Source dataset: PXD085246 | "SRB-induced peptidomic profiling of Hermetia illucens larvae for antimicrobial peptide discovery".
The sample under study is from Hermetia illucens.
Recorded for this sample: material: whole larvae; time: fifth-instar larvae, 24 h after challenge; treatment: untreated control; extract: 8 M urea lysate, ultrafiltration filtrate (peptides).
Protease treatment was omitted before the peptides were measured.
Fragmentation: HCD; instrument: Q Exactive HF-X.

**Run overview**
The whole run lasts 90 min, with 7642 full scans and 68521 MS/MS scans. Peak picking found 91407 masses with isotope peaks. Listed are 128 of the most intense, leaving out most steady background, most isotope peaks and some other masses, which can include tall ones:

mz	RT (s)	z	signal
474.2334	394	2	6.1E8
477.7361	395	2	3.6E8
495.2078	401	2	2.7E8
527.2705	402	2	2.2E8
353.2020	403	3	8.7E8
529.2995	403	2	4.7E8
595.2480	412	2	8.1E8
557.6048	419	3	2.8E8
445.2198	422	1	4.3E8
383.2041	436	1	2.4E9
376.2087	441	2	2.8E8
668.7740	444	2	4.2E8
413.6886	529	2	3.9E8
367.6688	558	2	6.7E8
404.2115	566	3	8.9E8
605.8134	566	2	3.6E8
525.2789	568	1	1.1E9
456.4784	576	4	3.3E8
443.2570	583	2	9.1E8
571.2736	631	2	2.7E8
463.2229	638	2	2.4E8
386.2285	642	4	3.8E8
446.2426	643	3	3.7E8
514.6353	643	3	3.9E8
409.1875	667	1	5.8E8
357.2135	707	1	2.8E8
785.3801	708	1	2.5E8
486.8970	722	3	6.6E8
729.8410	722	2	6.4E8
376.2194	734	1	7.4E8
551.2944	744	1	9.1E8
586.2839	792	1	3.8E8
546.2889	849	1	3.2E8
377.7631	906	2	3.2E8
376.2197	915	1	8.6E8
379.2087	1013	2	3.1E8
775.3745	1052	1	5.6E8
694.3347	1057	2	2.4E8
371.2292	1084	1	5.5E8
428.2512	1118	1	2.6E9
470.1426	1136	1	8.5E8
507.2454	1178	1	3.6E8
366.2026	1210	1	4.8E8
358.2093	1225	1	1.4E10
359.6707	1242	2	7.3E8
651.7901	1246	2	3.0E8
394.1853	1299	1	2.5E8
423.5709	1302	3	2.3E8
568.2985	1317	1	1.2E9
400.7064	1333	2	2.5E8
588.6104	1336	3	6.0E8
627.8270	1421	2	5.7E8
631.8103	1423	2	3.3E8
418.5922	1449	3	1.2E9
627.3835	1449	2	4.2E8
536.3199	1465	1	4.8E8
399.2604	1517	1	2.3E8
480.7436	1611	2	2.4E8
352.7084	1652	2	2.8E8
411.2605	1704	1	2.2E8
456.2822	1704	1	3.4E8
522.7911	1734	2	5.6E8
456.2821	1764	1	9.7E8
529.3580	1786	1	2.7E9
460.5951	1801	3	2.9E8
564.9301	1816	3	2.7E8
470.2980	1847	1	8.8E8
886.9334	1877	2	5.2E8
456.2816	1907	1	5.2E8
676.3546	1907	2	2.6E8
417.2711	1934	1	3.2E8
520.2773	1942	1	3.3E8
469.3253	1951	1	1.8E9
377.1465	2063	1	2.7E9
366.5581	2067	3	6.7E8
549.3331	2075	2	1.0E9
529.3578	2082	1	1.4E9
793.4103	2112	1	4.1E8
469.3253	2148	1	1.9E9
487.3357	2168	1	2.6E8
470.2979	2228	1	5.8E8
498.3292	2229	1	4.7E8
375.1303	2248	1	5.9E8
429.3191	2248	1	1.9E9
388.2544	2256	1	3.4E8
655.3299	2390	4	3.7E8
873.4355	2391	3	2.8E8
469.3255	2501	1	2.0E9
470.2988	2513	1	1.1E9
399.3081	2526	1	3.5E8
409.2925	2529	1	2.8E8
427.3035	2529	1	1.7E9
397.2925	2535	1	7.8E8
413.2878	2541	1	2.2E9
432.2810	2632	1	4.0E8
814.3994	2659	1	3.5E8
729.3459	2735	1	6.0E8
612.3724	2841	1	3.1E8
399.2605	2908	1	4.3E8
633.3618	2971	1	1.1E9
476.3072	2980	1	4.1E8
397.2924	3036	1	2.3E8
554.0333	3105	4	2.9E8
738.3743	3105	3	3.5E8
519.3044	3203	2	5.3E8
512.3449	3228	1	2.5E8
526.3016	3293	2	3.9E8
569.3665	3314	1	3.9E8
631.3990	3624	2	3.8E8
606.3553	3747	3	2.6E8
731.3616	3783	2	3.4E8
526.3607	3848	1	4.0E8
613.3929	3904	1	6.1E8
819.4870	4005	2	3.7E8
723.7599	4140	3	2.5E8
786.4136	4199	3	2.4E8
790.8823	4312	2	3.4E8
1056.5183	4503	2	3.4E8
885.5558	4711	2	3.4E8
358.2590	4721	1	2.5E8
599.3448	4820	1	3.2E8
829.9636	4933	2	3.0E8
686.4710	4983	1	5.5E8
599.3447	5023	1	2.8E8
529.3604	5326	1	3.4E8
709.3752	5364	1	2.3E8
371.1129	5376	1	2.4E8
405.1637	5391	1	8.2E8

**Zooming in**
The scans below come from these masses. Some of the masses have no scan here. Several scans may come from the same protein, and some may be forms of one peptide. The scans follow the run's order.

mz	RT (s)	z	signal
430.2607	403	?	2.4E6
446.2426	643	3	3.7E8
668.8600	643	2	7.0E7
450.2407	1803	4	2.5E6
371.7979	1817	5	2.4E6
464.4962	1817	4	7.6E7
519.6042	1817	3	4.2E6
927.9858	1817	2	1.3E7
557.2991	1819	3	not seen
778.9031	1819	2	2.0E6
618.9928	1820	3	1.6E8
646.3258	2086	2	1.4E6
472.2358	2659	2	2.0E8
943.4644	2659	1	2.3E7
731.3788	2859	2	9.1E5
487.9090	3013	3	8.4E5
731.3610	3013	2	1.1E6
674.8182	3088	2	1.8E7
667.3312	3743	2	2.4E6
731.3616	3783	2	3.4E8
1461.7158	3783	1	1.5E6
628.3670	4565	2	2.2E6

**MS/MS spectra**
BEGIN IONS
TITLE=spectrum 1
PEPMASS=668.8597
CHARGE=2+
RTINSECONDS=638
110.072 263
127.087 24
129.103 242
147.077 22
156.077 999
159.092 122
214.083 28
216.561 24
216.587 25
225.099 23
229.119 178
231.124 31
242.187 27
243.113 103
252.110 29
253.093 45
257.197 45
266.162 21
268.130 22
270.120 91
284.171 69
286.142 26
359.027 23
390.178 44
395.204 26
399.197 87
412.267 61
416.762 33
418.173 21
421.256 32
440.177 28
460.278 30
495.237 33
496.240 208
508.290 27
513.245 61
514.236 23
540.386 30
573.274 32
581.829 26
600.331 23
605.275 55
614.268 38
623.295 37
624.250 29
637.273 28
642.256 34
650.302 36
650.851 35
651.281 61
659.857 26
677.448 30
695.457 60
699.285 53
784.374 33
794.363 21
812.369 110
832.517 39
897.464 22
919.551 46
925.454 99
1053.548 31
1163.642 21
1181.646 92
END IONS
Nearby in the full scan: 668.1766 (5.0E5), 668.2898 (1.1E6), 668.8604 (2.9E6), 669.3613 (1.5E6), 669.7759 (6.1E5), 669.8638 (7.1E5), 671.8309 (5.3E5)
Best hit: SSGWSHGLIKKH, probability 0.99
From: Uncharacterized protein (HERILL_LOCUS8684, A0A7R8URU7)
Interpreted peaks:
- 110.072: imm(H)
- 147.077: a2+
- 156.077: y1+
- 159.092: imm(W)
- 214.083: b3-H2O+
- 225.099: internal-SH
- 242.187: internal-IK
- 257.197: internal-KK
- 266.162: y2-H2O+
- 284.171: y2+
- 390.178: a4+
- 395.204: internal-SHGL
- 412.267: y3+
- 416.762: y7++
- 418.173: b4+
- 421.256: internal-HGLI
- 460.278: y8++
- 581.829: y10++
- 624.250: b6-H2O+
- 659.857: prec-H2O++
- 695.457: y6+
- 699.285: b7+
- 784.374: a8+
- 794.363: b8-H2O+
- 812.369: b8+
- 832.517: y7+
- 897.464: a9+
- 919.551: y8+
- 925.454: b9+
- 1053.548: b10+
- 1163.642: b11-H2O+
- 1181.646: b11+

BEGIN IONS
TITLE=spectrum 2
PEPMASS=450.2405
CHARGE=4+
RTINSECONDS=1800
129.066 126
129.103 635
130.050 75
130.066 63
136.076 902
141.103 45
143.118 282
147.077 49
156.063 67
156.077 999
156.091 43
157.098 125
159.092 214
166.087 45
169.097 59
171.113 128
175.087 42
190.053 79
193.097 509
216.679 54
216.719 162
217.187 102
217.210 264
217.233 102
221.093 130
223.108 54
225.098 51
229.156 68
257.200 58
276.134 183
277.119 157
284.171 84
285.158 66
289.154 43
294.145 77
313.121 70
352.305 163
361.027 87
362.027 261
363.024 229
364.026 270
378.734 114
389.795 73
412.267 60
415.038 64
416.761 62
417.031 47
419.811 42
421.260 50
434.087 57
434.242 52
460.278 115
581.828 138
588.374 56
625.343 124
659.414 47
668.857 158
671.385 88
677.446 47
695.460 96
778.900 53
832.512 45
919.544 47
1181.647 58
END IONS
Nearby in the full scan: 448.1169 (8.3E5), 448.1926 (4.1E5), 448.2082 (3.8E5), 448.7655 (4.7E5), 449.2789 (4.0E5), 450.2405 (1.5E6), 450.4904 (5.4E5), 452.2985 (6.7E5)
Compared with scan 1, the neutral mass is about 461.23 Da heavier. Shared peaks include scan 1's y2+, y3+, y6+, y7+, y7++, y8+, y8++ and y10++.
Best hit: AGLGYSSGWSHGLIKKH, probability 0.99
From: Uncharacterized protein (HERILL_LOCUS8684, A0A7R8URU7)
Interpreted peaks:
- 129.066: b2+
- 136.076: imm(Y)
- 156.077: y1+
- 159.092: imm(W)
- 284.171: y2+
- 412.267: y3+
- 416.761: y7++
- 460.278: y8++
- 581.828: y10++
- 625.343: y11++
- 668.857: y12++
- 695.460: y6+
- 778.900: y14++
- 832.512: y7+
- 919.544: y8+

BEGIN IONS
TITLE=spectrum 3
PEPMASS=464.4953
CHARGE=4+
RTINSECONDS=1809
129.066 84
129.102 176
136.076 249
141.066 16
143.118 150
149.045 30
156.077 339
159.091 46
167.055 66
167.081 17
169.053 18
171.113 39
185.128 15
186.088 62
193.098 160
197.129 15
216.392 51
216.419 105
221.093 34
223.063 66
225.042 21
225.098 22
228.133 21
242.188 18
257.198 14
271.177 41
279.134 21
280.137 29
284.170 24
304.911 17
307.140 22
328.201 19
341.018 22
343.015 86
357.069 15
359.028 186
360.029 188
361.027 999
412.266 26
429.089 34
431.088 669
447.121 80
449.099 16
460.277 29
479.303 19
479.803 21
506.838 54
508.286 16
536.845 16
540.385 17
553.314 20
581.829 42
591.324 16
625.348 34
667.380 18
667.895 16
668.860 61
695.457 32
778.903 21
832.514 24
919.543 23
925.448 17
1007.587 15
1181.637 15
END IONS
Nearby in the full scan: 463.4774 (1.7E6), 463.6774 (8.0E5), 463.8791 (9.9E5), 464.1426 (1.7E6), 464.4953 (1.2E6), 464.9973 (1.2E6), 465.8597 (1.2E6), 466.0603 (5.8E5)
Against scan 2, the neutral mass is about 57.02 Da heavier. Shared peaks include scan 2's y6+, y7+, y8+, y8++, y10++, y11++, y12++ and y14++. Moved by the same mass: that scan's b2+ to 186.088 (b3+ here).
Best hit: GAGLGYSSGWSHGLIKKH, probability 0.99
From: Uncharacterized protein (HERILL_LOCUS8684, A0A7R8URU7)
Interpreted peaks:
- 129.066: b2+
- 136.076: imm(Y)
- 156.077: y1+
- 159.091: imm(W)
- 186.088: b3+
- 228.133: internal-GLG
- 284.170: y2+
- 412.266: y3+
- 460.277: y8++
- 553.314: y9++
- 581.829: y10++
- 625.348: y11++
- 668.860: y12++
- 695.457: y6+
- 778.903: y14++
- 832.514: y7+
- 919.543: y8+

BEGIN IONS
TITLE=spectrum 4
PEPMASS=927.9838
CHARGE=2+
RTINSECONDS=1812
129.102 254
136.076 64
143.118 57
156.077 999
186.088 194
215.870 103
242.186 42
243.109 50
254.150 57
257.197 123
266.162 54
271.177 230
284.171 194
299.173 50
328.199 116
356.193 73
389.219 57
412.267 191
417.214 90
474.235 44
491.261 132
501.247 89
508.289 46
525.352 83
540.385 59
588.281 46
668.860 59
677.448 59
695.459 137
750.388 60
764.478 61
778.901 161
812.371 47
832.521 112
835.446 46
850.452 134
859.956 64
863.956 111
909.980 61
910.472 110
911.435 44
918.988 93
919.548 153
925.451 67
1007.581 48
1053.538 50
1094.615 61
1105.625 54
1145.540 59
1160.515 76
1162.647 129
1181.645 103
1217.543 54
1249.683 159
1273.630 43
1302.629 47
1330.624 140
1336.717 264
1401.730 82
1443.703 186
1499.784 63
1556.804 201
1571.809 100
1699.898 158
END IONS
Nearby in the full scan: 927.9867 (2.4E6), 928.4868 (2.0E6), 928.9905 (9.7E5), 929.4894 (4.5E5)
Same neutral mass as scan 3, at another charge and at about the same time. Recurring here: scan 3's y1+, y2+, y3+, y6+, y7+, y8+, y12++ and y14++.
Best hit: GAGLGYSSGWSHGLIKKH, probability 0.99
From: Uncharacterized protein (HERILL_LOCUS8684, A0A7R8URU7)
Interpreted peaks:
- 136.076: imm(Y)
- 156.077: y1+
- 186.088: b3+
- 242.186: internal-IK
- 257.197: internal-KK
- 266.162: y2-H2O+
- 271.177: a4+
- 284.171: y2+
- 299.173: b4+
- 328.199: a5+
- 356.193: b5+
- 412.267: y3+
- 501.247: b6-H2O+
- 525.352: y4+
- 588.281: b7-H2O+
- 668.860: y12++
- 695.459: y6+
- 750.388: y13++
- 778.901: y14++
- 832.521: y7+
- 835.446: y15++
- 850.452: b17++
- 863.956: y16++
- 918.988: prec-H2O++
- 919.548: y8+
- 1105.625: y9+
- 1160.515: b12+
- 1162.647: y10+
- 1217.543: b13+
- 1249.683: y11+
- 1302.629: a14+
- 1330.624: b14+
- 1336.717: y12+
- 1443.703: b15+
- 1499.784: y13+
- 1556.804: y14+
- 1571.809: b16+
- 1699.898: b17+

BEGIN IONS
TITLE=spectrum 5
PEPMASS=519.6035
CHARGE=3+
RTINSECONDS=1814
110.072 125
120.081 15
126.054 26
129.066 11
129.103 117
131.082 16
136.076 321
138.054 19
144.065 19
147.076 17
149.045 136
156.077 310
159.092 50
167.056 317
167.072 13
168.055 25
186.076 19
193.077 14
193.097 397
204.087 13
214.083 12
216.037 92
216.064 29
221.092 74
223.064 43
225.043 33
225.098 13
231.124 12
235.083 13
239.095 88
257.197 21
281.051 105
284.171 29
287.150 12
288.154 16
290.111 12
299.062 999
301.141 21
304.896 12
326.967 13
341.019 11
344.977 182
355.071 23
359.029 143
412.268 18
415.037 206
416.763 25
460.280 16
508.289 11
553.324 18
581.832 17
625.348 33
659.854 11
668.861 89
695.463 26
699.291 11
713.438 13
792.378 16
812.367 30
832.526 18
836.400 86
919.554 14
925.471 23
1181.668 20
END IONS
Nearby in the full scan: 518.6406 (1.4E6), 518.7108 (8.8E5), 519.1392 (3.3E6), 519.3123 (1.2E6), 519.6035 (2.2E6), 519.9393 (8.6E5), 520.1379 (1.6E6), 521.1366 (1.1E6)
Compared with scan 1, this peptide measures about 220.08 Da heavier. The peaks in common include scan 1's y2+, y3+, y6+, y7+, y7++, y8+, y8++ and y10++.
Best hit: GYSSGWSHGLIKKH, probability 0.99
From: Uncharacterized protein (HERILL_LOCUS8684, A0A7R8URU7)
Interpreted peaks:
- 110.072: imm(H)
- 136.076: imm(Y)
- 156.077: y1+
- 159.092: imm(W)
- 193.097: a2+
- 221.092: b2+
- 284.171: y2+
- 290.111: b3-H2O+
- 412.268: y3+
- 416.763: y7++
- 460.280: y8++
- 553.324: y9++
- 581.832: y10++
- 625.348: y11++
- 659.854: y12-H2O++
- 668.861: y12++
- 695.463: y6+
- 832.526: y7+
- 919.554: y8+

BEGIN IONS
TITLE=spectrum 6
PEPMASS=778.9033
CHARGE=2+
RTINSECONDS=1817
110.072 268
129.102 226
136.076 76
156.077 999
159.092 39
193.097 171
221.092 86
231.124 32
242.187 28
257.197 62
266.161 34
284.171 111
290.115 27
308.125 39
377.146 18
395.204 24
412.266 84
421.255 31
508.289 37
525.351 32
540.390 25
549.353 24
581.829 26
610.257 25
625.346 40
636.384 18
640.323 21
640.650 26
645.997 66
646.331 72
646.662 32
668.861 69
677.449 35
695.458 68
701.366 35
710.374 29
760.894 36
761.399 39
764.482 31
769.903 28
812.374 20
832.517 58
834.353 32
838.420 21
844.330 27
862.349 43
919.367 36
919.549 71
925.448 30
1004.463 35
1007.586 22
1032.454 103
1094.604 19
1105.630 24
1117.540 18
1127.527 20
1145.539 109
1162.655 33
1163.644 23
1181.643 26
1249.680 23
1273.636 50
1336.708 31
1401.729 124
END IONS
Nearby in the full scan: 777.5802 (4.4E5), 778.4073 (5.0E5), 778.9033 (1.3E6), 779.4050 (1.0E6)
Same neutral mass as scan 5, at another charge and at about the same time. The peaks in common include scan 5's y2+, y3+, y6+, y7+, y8+, y10++, y11++ and y12++.
Best hit: GYSSGWSHGLIKKH, probability 0.99
From: Uncharacterized protein (HERILL_LOCUS8684, A0A7R8URU7)
Interpreted peaks:
- 110.072: imm(H)
- 136.076: imm(Y)
- 156.077: y1+
- 159.092: imm(W)
- 193.097: a2+
- 221.092: b2+
- 242.187: internal-IK
- 257.197: internal-KK
- 266.161: y2-H2O+
- 284.171: y2+
- 290.115: b3-H2O+
- 308.125: b3+
- 377.146: b4-H2O+
- 395.204: internal-SHGL
- 412.266: y3+
- 421.255: internal-HGLI
- 525.351: y4+
- 581.829: y10++
- 625.346: y11++
- 668.861: y12++
- 695.458: y6+
- 701.366: b13++
- 769.903: prec-H2O++
- 832.517: y7+
- 834.353: a8+
- 844.330: b8-H2O+
- 862.349: b8+
- 919.367: b9+
- 919.549: y8+
- 1004.463: a10+
- 1032.454: b10+
- 1105.630: y9+
- 1117.540: a11+
- 1127.527: b11-H2O+
- 1145.539: b11+
- 1162.655: y10+
- 1249.680: y11+
- 1273.636: b12+
- 1336.708: y12+
- 1401.729: b13+

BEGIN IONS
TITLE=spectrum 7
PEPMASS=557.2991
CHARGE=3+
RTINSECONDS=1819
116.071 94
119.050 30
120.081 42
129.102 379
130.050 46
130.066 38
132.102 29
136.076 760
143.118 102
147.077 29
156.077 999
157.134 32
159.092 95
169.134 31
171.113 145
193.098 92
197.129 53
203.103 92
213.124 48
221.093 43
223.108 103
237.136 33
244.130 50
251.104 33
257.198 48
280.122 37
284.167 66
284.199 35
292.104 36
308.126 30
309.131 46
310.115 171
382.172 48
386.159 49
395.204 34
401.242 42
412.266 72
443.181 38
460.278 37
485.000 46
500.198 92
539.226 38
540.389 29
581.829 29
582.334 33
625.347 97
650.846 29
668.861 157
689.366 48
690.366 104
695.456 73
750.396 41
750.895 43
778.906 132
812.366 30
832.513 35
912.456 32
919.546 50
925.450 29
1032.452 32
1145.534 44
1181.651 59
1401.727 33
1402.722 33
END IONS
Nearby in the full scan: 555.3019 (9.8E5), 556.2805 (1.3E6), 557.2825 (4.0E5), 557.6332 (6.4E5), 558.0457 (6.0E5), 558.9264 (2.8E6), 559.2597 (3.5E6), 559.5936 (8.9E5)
Compared with scan 6, this peptide measures about 113.08 Da heavier. Shared peaks include scan 6's y2+, y3+, y6+, y7+, y8+, y10++, y11++ and y12++. Shifted by that mass: that scan's b9+ to 1032.452 (b10+ here), b10+ to 1145.534 (b11+ here).
Best hit: LGYSSGWSHGLIKKH, probability 0.99
From: Uncharacterized protein (HERILL_LOCUS8684, A0A7R8URU7)
Interpreted peaks:
- 136.076: imm(Y)
- 143.118: a2+
- 156.077: y1+
- 159.092: imm(W)
- 171.113: b2+
- 193.098: internal-GY-CO
- 221.093: internal-GY
- 223.108: internal-YS-CO
- 251.104: internal-YS
- 257.198: internal-KK
- 284.167: y2+
- 284.199: internal-GLI
- 308.126: internal-GYS
- 395.204: internal-SHGL
- 412.266: y3+
- 460.278: y8++
- 581.829: y10++
- 582.334: y10++ isotope
- 625.347: y11++
- 668.861: y12++
- 695.456: y6+
- 750.396: y13++
- 750.895: y13++ isotope
- 778.906: y14++
- 832.513: y7+
- 919.546: y8+
- 1032.452: b10+
- 1145.534: b11+

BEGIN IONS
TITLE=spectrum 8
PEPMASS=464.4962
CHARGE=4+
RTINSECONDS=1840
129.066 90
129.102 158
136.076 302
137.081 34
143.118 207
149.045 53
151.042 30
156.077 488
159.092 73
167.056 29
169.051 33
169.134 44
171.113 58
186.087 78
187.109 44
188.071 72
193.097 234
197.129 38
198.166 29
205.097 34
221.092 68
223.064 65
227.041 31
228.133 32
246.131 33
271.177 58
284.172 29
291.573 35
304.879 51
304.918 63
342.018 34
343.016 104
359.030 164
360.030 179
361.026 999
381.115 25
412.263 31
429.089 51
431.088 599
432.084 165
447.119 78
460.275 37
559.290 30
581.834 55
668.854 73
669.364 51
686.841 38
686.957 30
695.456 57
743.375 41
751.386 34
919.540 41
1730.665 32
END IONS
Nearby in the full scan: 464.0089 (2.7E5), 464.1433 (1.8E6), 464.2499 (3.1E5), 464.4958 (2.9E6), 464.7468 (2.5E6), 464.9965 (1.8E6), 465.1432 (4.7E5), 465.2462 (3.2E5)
Same neutral mass as scan 4, at another charge and at about the same time. Shared peaks include scan 4's b3+, y1+, y2+, y3+, y6+, y8+ and y12++.
Best hit: GAGLGYSSGWSHGLIKKH, probability 0.99
From: Uncharacterized protein (HERILL_LOCUS8684, A0A7R8URU7)
Interpreted peaks:
- 129.066: b2+
- 136.076: imm(Y)
- 137.081: imm(Y) isotope
- 156.077: y1+
- 159.092: imm(W)
- 186.087: b3+
- 228.133: internal-GLG
- 284.172: y2+
- 412.263: y3+
- 460.275: y8++
- 581.834: y10++
- 668.854: y12++
- 695.456: y6+
- 919.540: y8+

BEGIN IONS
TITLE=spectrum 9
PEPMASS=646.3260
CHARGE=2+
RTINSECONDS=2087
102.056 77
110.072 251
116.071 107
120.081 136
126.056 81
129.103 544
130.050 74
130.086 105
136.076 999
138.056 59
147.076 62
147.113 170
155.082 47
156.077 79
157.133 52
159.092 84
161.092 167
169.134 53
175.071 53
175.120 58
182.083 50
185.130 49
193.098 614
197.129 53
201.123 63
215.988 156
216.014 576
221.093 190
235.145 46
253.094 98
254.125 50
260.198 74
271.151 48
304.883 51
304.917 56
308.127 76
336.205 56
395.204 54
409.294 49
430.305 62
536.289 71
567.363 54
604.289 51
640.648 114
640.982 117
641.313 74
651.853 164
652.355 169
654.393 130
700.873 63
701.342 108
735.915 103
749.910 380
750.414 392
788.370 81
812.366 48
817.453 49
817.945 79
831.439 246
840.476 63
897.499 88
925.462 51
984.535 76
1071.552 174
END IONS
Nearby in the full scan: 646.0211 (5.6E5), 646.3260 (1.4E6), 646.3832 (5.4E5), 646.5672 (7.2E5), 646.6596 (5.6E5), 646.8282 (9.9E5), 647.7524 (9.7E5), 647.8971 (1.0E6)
Against scan 5, the neutral mass is about 265.15 Da lighter. Shared peaks include that scan's b2+. Moved by the same mass, divided by the ion's charge: scan 5's y3+ to 147.113 (y1+ here), y6+ to 430.305 (y4+ here), y7+ to 567.363 (y5+ here), y8+ to 654.393 (y6+ here), y12++ to 536.289 (y10++ here).
Best hit: GYSSGWSHGLIK, probability 0.99
From: Uncharacterized protein (HERILL_LOCUS8684, A0A7R8URU7)
Interpreted peaks:
- 110.072: imm(H)
- 129.103: y1-H2O+
- 130.086: y1-NH3+
- 136.076: imm(Y)
- 147.113: y1+
- 159.092: imm(W)
- 193.098: a2+
- 221.093: b2+
- 260.198: y2+
- 308.127: b3+
- 395.204: internal-SHGL
- 430.305: y4+
- 536.289: y10++
- 567.363: y5+
- 654.393: y6+
- 840.476: y7+
- 897.499: y8+
- 984.535: y9+
- 1071.552: y10+

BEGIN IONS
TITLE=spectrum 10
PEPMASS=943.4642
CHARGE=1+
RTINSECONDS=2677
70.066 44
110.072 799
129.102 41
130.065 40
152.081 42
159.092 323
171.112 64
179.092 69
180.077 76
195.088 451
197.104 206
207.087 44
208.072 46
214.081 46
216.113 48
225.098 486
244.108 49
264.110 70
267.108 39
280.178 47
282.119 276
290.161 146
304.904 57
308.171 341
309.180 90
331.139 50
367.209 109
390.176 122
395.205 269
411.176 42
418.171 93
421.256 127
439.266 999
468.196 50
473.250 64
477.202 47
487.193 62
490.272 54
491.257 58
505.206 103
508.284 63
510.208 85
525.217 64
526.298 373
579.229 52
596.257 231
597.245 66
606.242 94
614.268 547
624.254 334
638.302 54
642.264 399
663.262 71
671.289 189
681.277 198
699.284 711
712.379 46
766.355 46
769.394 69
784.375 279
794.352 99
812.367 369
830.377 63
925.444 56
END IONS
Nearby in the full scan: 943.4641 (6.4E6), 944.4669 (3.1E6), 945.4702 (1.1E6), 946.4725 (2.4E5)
Relative to scan 1, the neutral mass is about 393.25 Da lighter. Shared peaks include that scan's b4+, b7+ and b8+. Shifted by that mass: scan 1's y7+ to 439.266 (y4+ here), y8+ to 526.298 (y5+ here).
Best hit: SSGWSHGLI, probability 0.99
From: Uncharacterized protein (HERILL_LOCUS8684, A0A7R8URU7)
Interpreted peaks:
- 110.072: imm(H)
- 159.092: imm(W)
- 171.112: internal-GL
- 195.088: internal-HG
- 197.104: internal-SH-CO
- 207.087: internal-SH-H2O
- 216.113: internal-GW-CO
- 225.098: internal-SH
- 244.108: internal-GW
- 264.110: internal-SHG-H2O
- 282.119: internal-SHG
- 308.171: internal-HGL
- 331.139: internal-SGW
- 390.176: a4+
- 395.205: internal-SHGL
- 411.176: internal-WSH
- 418.171: b4+
- 421.256: y4-H2O+
- 439.266: y4+
- 468.196: internal-GWSH
- 487.193: b5-H2O+
- 505.206: b5+
- 508.284: y5-H2O+
- 526.298: y5+
- 614.268: a6+
- 624.254: b6-H2O+
- 642.264: b6+
- 671.289: a7+
- 681.277: b7-H2O+
- 699.284: b7+
- 712.379: y6+
- 769.394: y7+
- 784.375: a8+
- 794.352: b8-H2O+
- 812.367: b8+
- 925.444: prec-H2O+

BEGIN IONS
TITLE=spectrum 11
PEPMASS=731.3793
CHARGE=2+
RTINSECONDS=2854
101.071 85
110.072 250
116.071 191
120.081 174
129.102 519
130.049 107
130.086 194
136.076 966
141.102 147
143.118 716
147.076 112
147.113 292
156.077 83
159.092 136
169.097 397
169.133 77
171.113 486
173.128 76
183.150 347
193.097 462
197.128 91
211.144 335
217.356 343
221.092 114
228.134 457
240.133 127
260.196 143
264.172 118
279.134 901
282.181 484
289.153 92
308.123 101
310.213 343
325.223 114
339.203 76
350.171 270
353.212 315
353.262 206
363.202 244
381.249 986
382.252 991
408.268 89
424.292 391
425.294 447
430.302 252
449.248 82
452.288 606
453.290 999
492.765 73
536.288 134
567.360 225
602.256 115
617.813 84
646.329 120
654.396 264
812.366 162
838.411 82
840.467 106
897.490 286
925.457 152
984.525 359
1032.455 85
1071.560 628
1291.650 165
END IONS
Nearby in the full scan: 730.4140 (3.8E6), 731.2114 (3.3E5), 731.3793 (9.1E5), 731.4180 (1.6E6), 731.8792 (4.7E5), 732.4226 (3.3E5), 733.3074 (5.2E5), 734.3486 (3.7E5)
Relative to scan 9, this peptide measures about 170.11 Da heavier. Shared peaks include scan 9's y4+, y5+, y6+, y7+, y8+, y9+, y10+ and y10++.
Best hit: GLGYSSGWSHGLIK, probability 0.99
From: Uncharacterized protein (HERILL_LOCUS8684, A0A7R8URU7)
Interpreted peaks:
- 110.072: imm(H)
- 129.102: y1-H2O+
- 130.086: y1-NH3+
- 136.076: imm(Y)
- 143.118: a2+
- 147.113: y1+
- 159.092: imm(W)
- 171.113: b2+
- 228.134: b3+
- 260.196: y2+
- 308.123: internal-GYS
- 430.302: y4+
- 449.248: y8++
- 492.765: y9++
- 536.288: y10++
- 567.360: y5+
- 617.813: y11++
- 646.329: y12++
- 654.396: y6+
- 840.467: y7+
- 897.490: y8+
- 984.525: y9+
- 1032.455: b10+
- 1071.560: y10+
- 1291.650: y12+

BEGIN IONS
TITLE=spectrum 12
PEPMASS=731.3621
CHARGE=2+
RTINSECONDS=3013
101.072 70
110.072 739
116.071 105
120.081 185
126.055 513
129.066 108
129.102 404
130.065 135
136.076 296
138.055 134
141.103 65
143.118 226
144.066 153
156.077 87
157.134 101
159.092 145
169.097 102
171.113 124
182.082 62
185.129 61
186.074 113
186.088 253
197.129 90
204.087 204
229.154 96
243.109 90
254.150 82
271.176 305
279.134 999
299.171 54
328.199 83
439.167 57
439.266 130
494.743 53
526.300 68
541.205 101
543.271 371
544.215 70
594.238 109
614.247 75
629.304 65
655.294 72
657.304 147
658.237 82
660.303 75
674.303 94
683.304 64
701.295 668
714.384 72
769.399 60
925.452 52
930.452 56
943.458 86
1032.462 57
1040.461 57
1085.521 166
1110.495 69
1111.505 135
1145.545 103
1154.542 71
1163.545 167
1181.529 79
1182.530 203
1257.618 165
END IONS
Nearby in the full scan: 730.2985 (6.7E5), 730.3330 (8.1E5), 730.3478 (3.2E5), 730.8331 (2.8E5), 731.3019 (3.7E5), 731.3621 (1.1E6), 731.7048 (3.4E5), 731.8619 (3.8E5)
Compared with scan 3, this peptide measures about 393.24 Da lighter. Recurring here: scan 3's b2+ and b3+. Moved by the same mass: scan 3's y7+ to 439.266 (y4+ here), y8+ to 526.300 (y5+ here).
Best hit: GAGLGYSSGWSHGLI, probability 0.99
From: Uncharacterized protein (HERILL_LOCUS8684, A0A7R8URU7)
Interpreted peaks:
- 101.072: a2+
- 110.072: imm(H)
- 129.066: b2+
- 136.076: imm(Y)
- 159.092: imm(W)
- 186.088: b3+
- 271.176: a4+
- 299.171: b4+
- 439.266: y4+
- 526.300: y5+
- 769.399: y7+
- 925.452: y9-H2O+
- 943.458: y9+
- 1145.545: y11-H2O+
- 1163.545: y11+

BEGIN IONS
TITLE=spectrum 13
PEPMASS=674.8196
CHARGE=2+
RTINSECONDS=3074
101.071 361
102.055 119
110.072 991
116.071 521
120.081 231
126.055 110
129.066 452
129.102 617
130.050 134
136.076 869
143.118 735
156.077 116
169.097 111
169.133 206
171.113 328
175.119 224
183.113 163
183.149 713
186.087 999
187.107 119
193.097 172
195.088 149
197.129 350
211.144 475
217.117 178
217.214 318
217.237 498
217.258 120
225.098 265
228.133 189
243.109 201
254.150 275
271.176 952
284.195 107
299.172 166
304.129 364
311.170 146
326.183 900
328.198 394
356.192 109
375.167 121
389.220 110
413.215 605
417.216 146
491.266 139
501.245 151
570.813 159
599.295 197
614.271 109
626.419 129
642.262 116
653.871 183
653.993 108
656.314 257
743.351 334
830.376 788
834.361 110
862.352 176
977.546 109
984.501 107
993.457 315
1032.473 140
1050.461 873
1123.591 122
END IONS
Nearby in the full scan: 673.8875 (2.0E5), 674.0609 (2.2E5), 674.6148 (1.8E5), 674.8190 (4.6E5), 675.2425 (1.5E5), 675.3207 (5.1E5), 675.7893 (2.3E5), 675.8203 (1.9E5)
Relative to scan 12, this peptide measures about 113.09 Da lighter. The peaks in common include scan 12's b2+, b3+ and b4+. Moved by the same mass: scan 12's y4+ to 326.183 (y3+ here), y5+ to 413.215 (y4+ here), y7+ to 656.314 (y6+ here), y9+ to 830.376 (y8+ here), y11+ to 1050.461 (y10+ here).
Best hit: GAGLGYSSGWSHGL, probability 0.99
From: Uncharacterized protein (HERILL_LOCUS8684, A0A7R8URU7)
Interpreted peaks:
- 101.071: a2+
- 110.072: imm(H)
- 129.066: b2+
- 136.076: imm(Y)
- 171.113: y2-H2O+
- 186.087: b3+
- 195.088: internal-HG
- 225.098: internal-SH
- 228.133: internal-GLG
- 271.176: a4+
- 299.172: b4+
- 326.183: y3+
- 328.198: a5+
- 356.192: b5+
- 413.215: y4+
- 501.245: b6-H2O+
- 599.295: y5+
- 656.314: y6+
- 743.351: y7+
- 830.376: y8+
- 1050.461: y10+

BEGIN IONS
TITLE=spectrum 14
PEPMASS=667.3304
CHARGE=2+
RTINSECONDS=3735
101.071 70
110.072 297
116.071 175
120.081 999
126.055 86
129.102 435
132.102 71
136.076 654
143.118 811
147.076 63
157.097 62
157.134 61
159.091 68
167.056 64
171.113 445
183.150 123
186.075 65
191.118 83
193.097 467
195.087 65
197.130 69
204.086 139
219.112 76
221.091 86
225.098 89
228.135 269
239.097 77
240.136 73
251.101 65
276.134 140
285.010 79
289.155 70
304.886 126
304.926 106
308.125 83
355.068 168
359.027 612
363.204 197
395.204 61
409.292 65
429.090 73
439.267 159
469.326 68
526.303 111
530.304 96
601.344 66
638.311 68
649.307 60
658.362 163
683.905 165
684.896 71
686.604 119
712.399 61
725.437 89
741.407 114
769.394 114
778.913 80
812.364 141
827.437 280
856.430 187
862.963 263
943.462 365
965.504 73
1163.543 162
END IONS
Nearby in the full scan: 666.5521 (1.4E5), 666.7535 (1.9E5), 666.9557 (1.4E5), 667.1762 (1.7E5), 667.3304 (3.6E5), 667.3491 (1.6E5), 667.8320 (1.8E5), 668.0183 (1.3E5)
Against scan 12, the neutral mass is about 128.06 Da lighter. Recurring here: scan 12's y4+, y5+, y7+, y9+ and y11+. Shifted by that mass: that scan's b4+ to 171.113 (b2+ here).
Best hit: GLGYSSGWSHGLI, probability 0.99
From: Uncharacterized protein (HERILL_LOCUS8684, A0A7R8URU7)
Interpreted peaks:
- 110.072: imm(H)
- 132.102: y1+
- 136.076: imm(Y)
- 143.118: a2+
- 159.091: imm(W)
- 171.113: b2+
- 228.135: b3+
- 308.125: internal-GYS
- 395.204: internal-SHGL
- 439.267: y4+
- 526.303: y5+
- 769.394: y7+
- 856.430: y8+
- 943.462: y9+
- 1163.543: y11+

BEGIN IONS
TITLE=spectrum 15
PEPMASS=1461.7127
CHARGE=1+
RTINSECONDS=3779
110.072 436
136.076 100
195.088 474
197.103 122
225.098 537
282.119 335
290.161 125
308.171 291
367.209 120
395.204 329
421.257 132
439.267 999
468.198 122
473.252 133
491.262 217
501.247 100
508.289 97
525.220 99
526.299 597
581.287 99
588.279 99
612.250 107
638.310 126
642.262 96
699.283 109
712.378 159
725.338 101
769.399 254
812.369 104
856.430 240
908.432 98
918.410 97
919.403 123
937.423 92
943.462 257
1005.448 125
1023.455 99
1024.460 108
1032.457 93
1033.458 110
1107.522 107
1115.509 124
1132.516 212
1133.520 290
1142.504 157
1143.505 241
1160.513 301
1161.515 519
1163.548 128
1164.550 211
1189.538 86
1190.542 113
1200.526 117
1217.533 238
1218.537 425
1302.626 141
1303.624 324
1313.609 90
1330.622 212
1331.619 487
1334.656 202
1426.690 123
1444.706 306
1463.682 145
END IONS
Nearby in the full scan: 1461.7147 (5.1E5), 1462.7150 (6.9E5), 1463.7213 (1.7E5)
Same neutral mass as scan 12, in a different charge state, but 13 min later. Recurring here: that scan's y4+, y5+, y7+, y9+ and y11+.
Best hit: GAGLGYSSGWSHGLI, probability 0.99
From: Uncharacterized protein (HERILL_LOCUS8684, A0A7R8URU7)
Interpreted peaks:
- 110.072: imm(H)
- 136.076: imm(Y)
- 282.119: internal-SHG
- 308.171: internal-HGL
- 395.204: internal-SHGL
- 421.257: y4-H2O+
- 439.267: y4+
- 468.198: internal-GWSH
- 526.299: y5+
- 588.279: b7-H2O+
- 712.378: y6+
- 769.399: y7+
- 856.430: y8+
- 918.410: b10-H2O+
- 943.462: y9+
- 1005.448: b11-H2O+
- 1023.455: b11+
- 1024.460: b11+ isotope
- 1132.516: a12+
- 1133.520: a12+ isotope
- 1142.504: b12-H2O+
- 1160.513: b12+
- 1163.548: y11+
- 1189.538: a13+
- 1190.542: a13+ isotope
- 1217.533: b13+
- 1302.626: a14+
- 1330.622: b14+

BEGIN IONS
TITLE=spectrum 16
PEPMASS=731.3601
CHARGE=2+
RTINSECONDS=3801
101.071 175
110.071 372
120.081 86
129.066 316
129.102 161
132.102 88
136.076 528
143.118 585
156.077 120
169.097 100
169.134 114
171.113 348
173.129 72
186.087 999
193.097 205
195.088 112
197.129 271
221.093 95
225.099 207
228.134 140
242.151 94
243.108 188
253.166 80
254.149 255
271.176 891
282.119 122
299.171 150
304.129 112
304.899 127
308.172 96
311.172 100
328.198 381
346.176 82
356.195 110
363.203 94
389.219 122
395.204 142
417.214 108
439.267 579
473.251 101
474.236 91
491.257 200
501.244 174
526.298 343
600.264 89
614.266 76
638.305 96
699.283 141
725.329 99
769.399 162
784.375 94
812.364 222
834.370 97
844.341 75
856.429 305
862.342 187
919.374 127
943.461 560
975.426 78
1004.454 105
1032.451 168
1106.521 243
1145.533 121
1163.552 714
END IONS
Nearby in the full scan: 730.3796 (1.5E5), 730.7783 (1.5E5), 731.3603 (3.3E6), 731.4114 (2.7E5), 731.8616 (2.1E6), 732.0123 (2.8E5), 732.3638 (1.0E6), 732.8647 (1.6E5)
The same neutral mass as scan 15, in a different charge state and at about the same time. Recurring here: that scan's y4+, y5+, y7+, y8+, y9+ and y11+.
Best hit: GAGLGYSSGWSHGLI, probability 0.99
From: Uncharacterized protein (HERILL_LOCUS8684, A0A7R8URU7)
Interpreted peaks:
- 101.071: a2+
- 110.071: imm(H)
- 129.066: b2+
- 132.102: y1+
- 136.076: imm(Y)
- 143.118: internal-GL-CO
- 171.113: internal-GL
- 186.087: b3+
- 193.097: internal-GY-CO
- 195.088: internal-HG
- 221.093: internal-GY
- 225.099: internal-SH
- 228.134: internal-GLG
- 242.151: internal-AGL
- 271.176: a4+
- 282.119: internal-SHG
- 299.171: b4+
- 308.172: internal-HGL
- 328.198: a5+
- 356.195: b5+
- 395.204: internal-SHGL
- 439.267: y4+
- 501.244: b6-H2O+
- 526.298: y5+
- 600.264: b13-H2O++
- 769.399: y7+
- 856.429: y8+
- 943.461: y9+
- 1106.521: y10+
- 1145.533: y11-H2O+
- 1163.552: y11+

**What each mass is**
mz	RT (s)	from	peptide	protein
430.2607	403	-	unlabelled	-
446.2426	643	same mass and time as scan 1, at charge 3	SSGWSHGLIKKH	Uncharacterized protein (A0A7R8URU7)
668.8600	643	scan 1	SSGWSHGLIKKH	Uncharacterized protein (A0A7R8URU7)
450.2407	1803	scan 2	AGLGYSSGWSHGLIKKH	Uncharacterized protein (A0A7R8URU7)
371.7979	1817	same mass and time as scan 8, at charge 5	GAGLGYSSGWSHGLIKKH	Uncharacterized protein (A0A7R8URU7)
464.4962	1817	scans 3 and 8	GAGLGYSSGWSHGLIKKH	Uncharacterized protein (A0A7R8URU7)
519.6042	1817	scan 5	GYSSGWSHGLIKKH	Uncharacterized protein (A0A7R8URU7)
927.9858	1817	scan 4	GAGLGYSSGWSHGLIKKH	Uncharacterized protein (A0A7R8URU7)
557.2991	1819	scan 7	LGYSSGWSHGLIKKH	Uncharacterized protein (A0A7R8URU7)
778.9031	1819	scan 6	GYSSGWSHGLIKKH	Uncharacterized protein (A0A7R8URU7)
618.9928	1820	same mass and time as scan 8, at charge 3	GAGLGYSSGWSHGLIKKH	Uncharacterized protein (A0A7R8URU7)
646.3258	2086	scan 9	GYSSGWSHGLIK	Uncharacterized protein (A0A7R8URU7)
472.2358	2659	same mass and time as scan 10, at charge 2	SSGWSHGLI	Uncharacterized protein (A0A7R8URU7)
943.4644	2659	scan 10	SSGWSHGLI	Uncharacterized protein (A0A7R8URU7)
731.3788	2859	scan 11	GLGYSSGWSHGLIK	Uncharacterized protein (A0A7R8URU7)
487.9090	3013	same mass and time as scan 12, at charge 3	GAGLGYSSGWSHGLI	Uncharacterized protein (A0A7R8URU7)
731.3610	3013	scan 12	GAGLGYSSGWSHGLI	Uncharacterized protein (A0A7R8URU7)
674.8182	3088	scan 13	GAGLGYSSGWSHGL	Uncharacterized protein (A0A7R8URU7)
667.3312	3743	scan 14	GLGYSSGWSHGLI	Uncharacterized protein (A0A7R8URU7)
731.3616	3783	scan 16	GAGLGYSSGWSHGLI	Uncharacterized protein (A0A7R8URU7)
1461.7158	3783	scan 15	GAGLGYSSGWSHGLI	Uncharacterized protein (A0A7R8URU7)
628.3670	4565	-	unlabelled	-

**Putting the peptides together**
- Scans 1, 2, 3, 4, 5, 6, 7, 8, 9, 10, 11, 12, 13, 14, 15 and 16: 11 peptides of Uncharacterized protein (HERILL_LOCUS8684, A0A7R8URU7). These scans cover residues 560-577 of its 577 residues.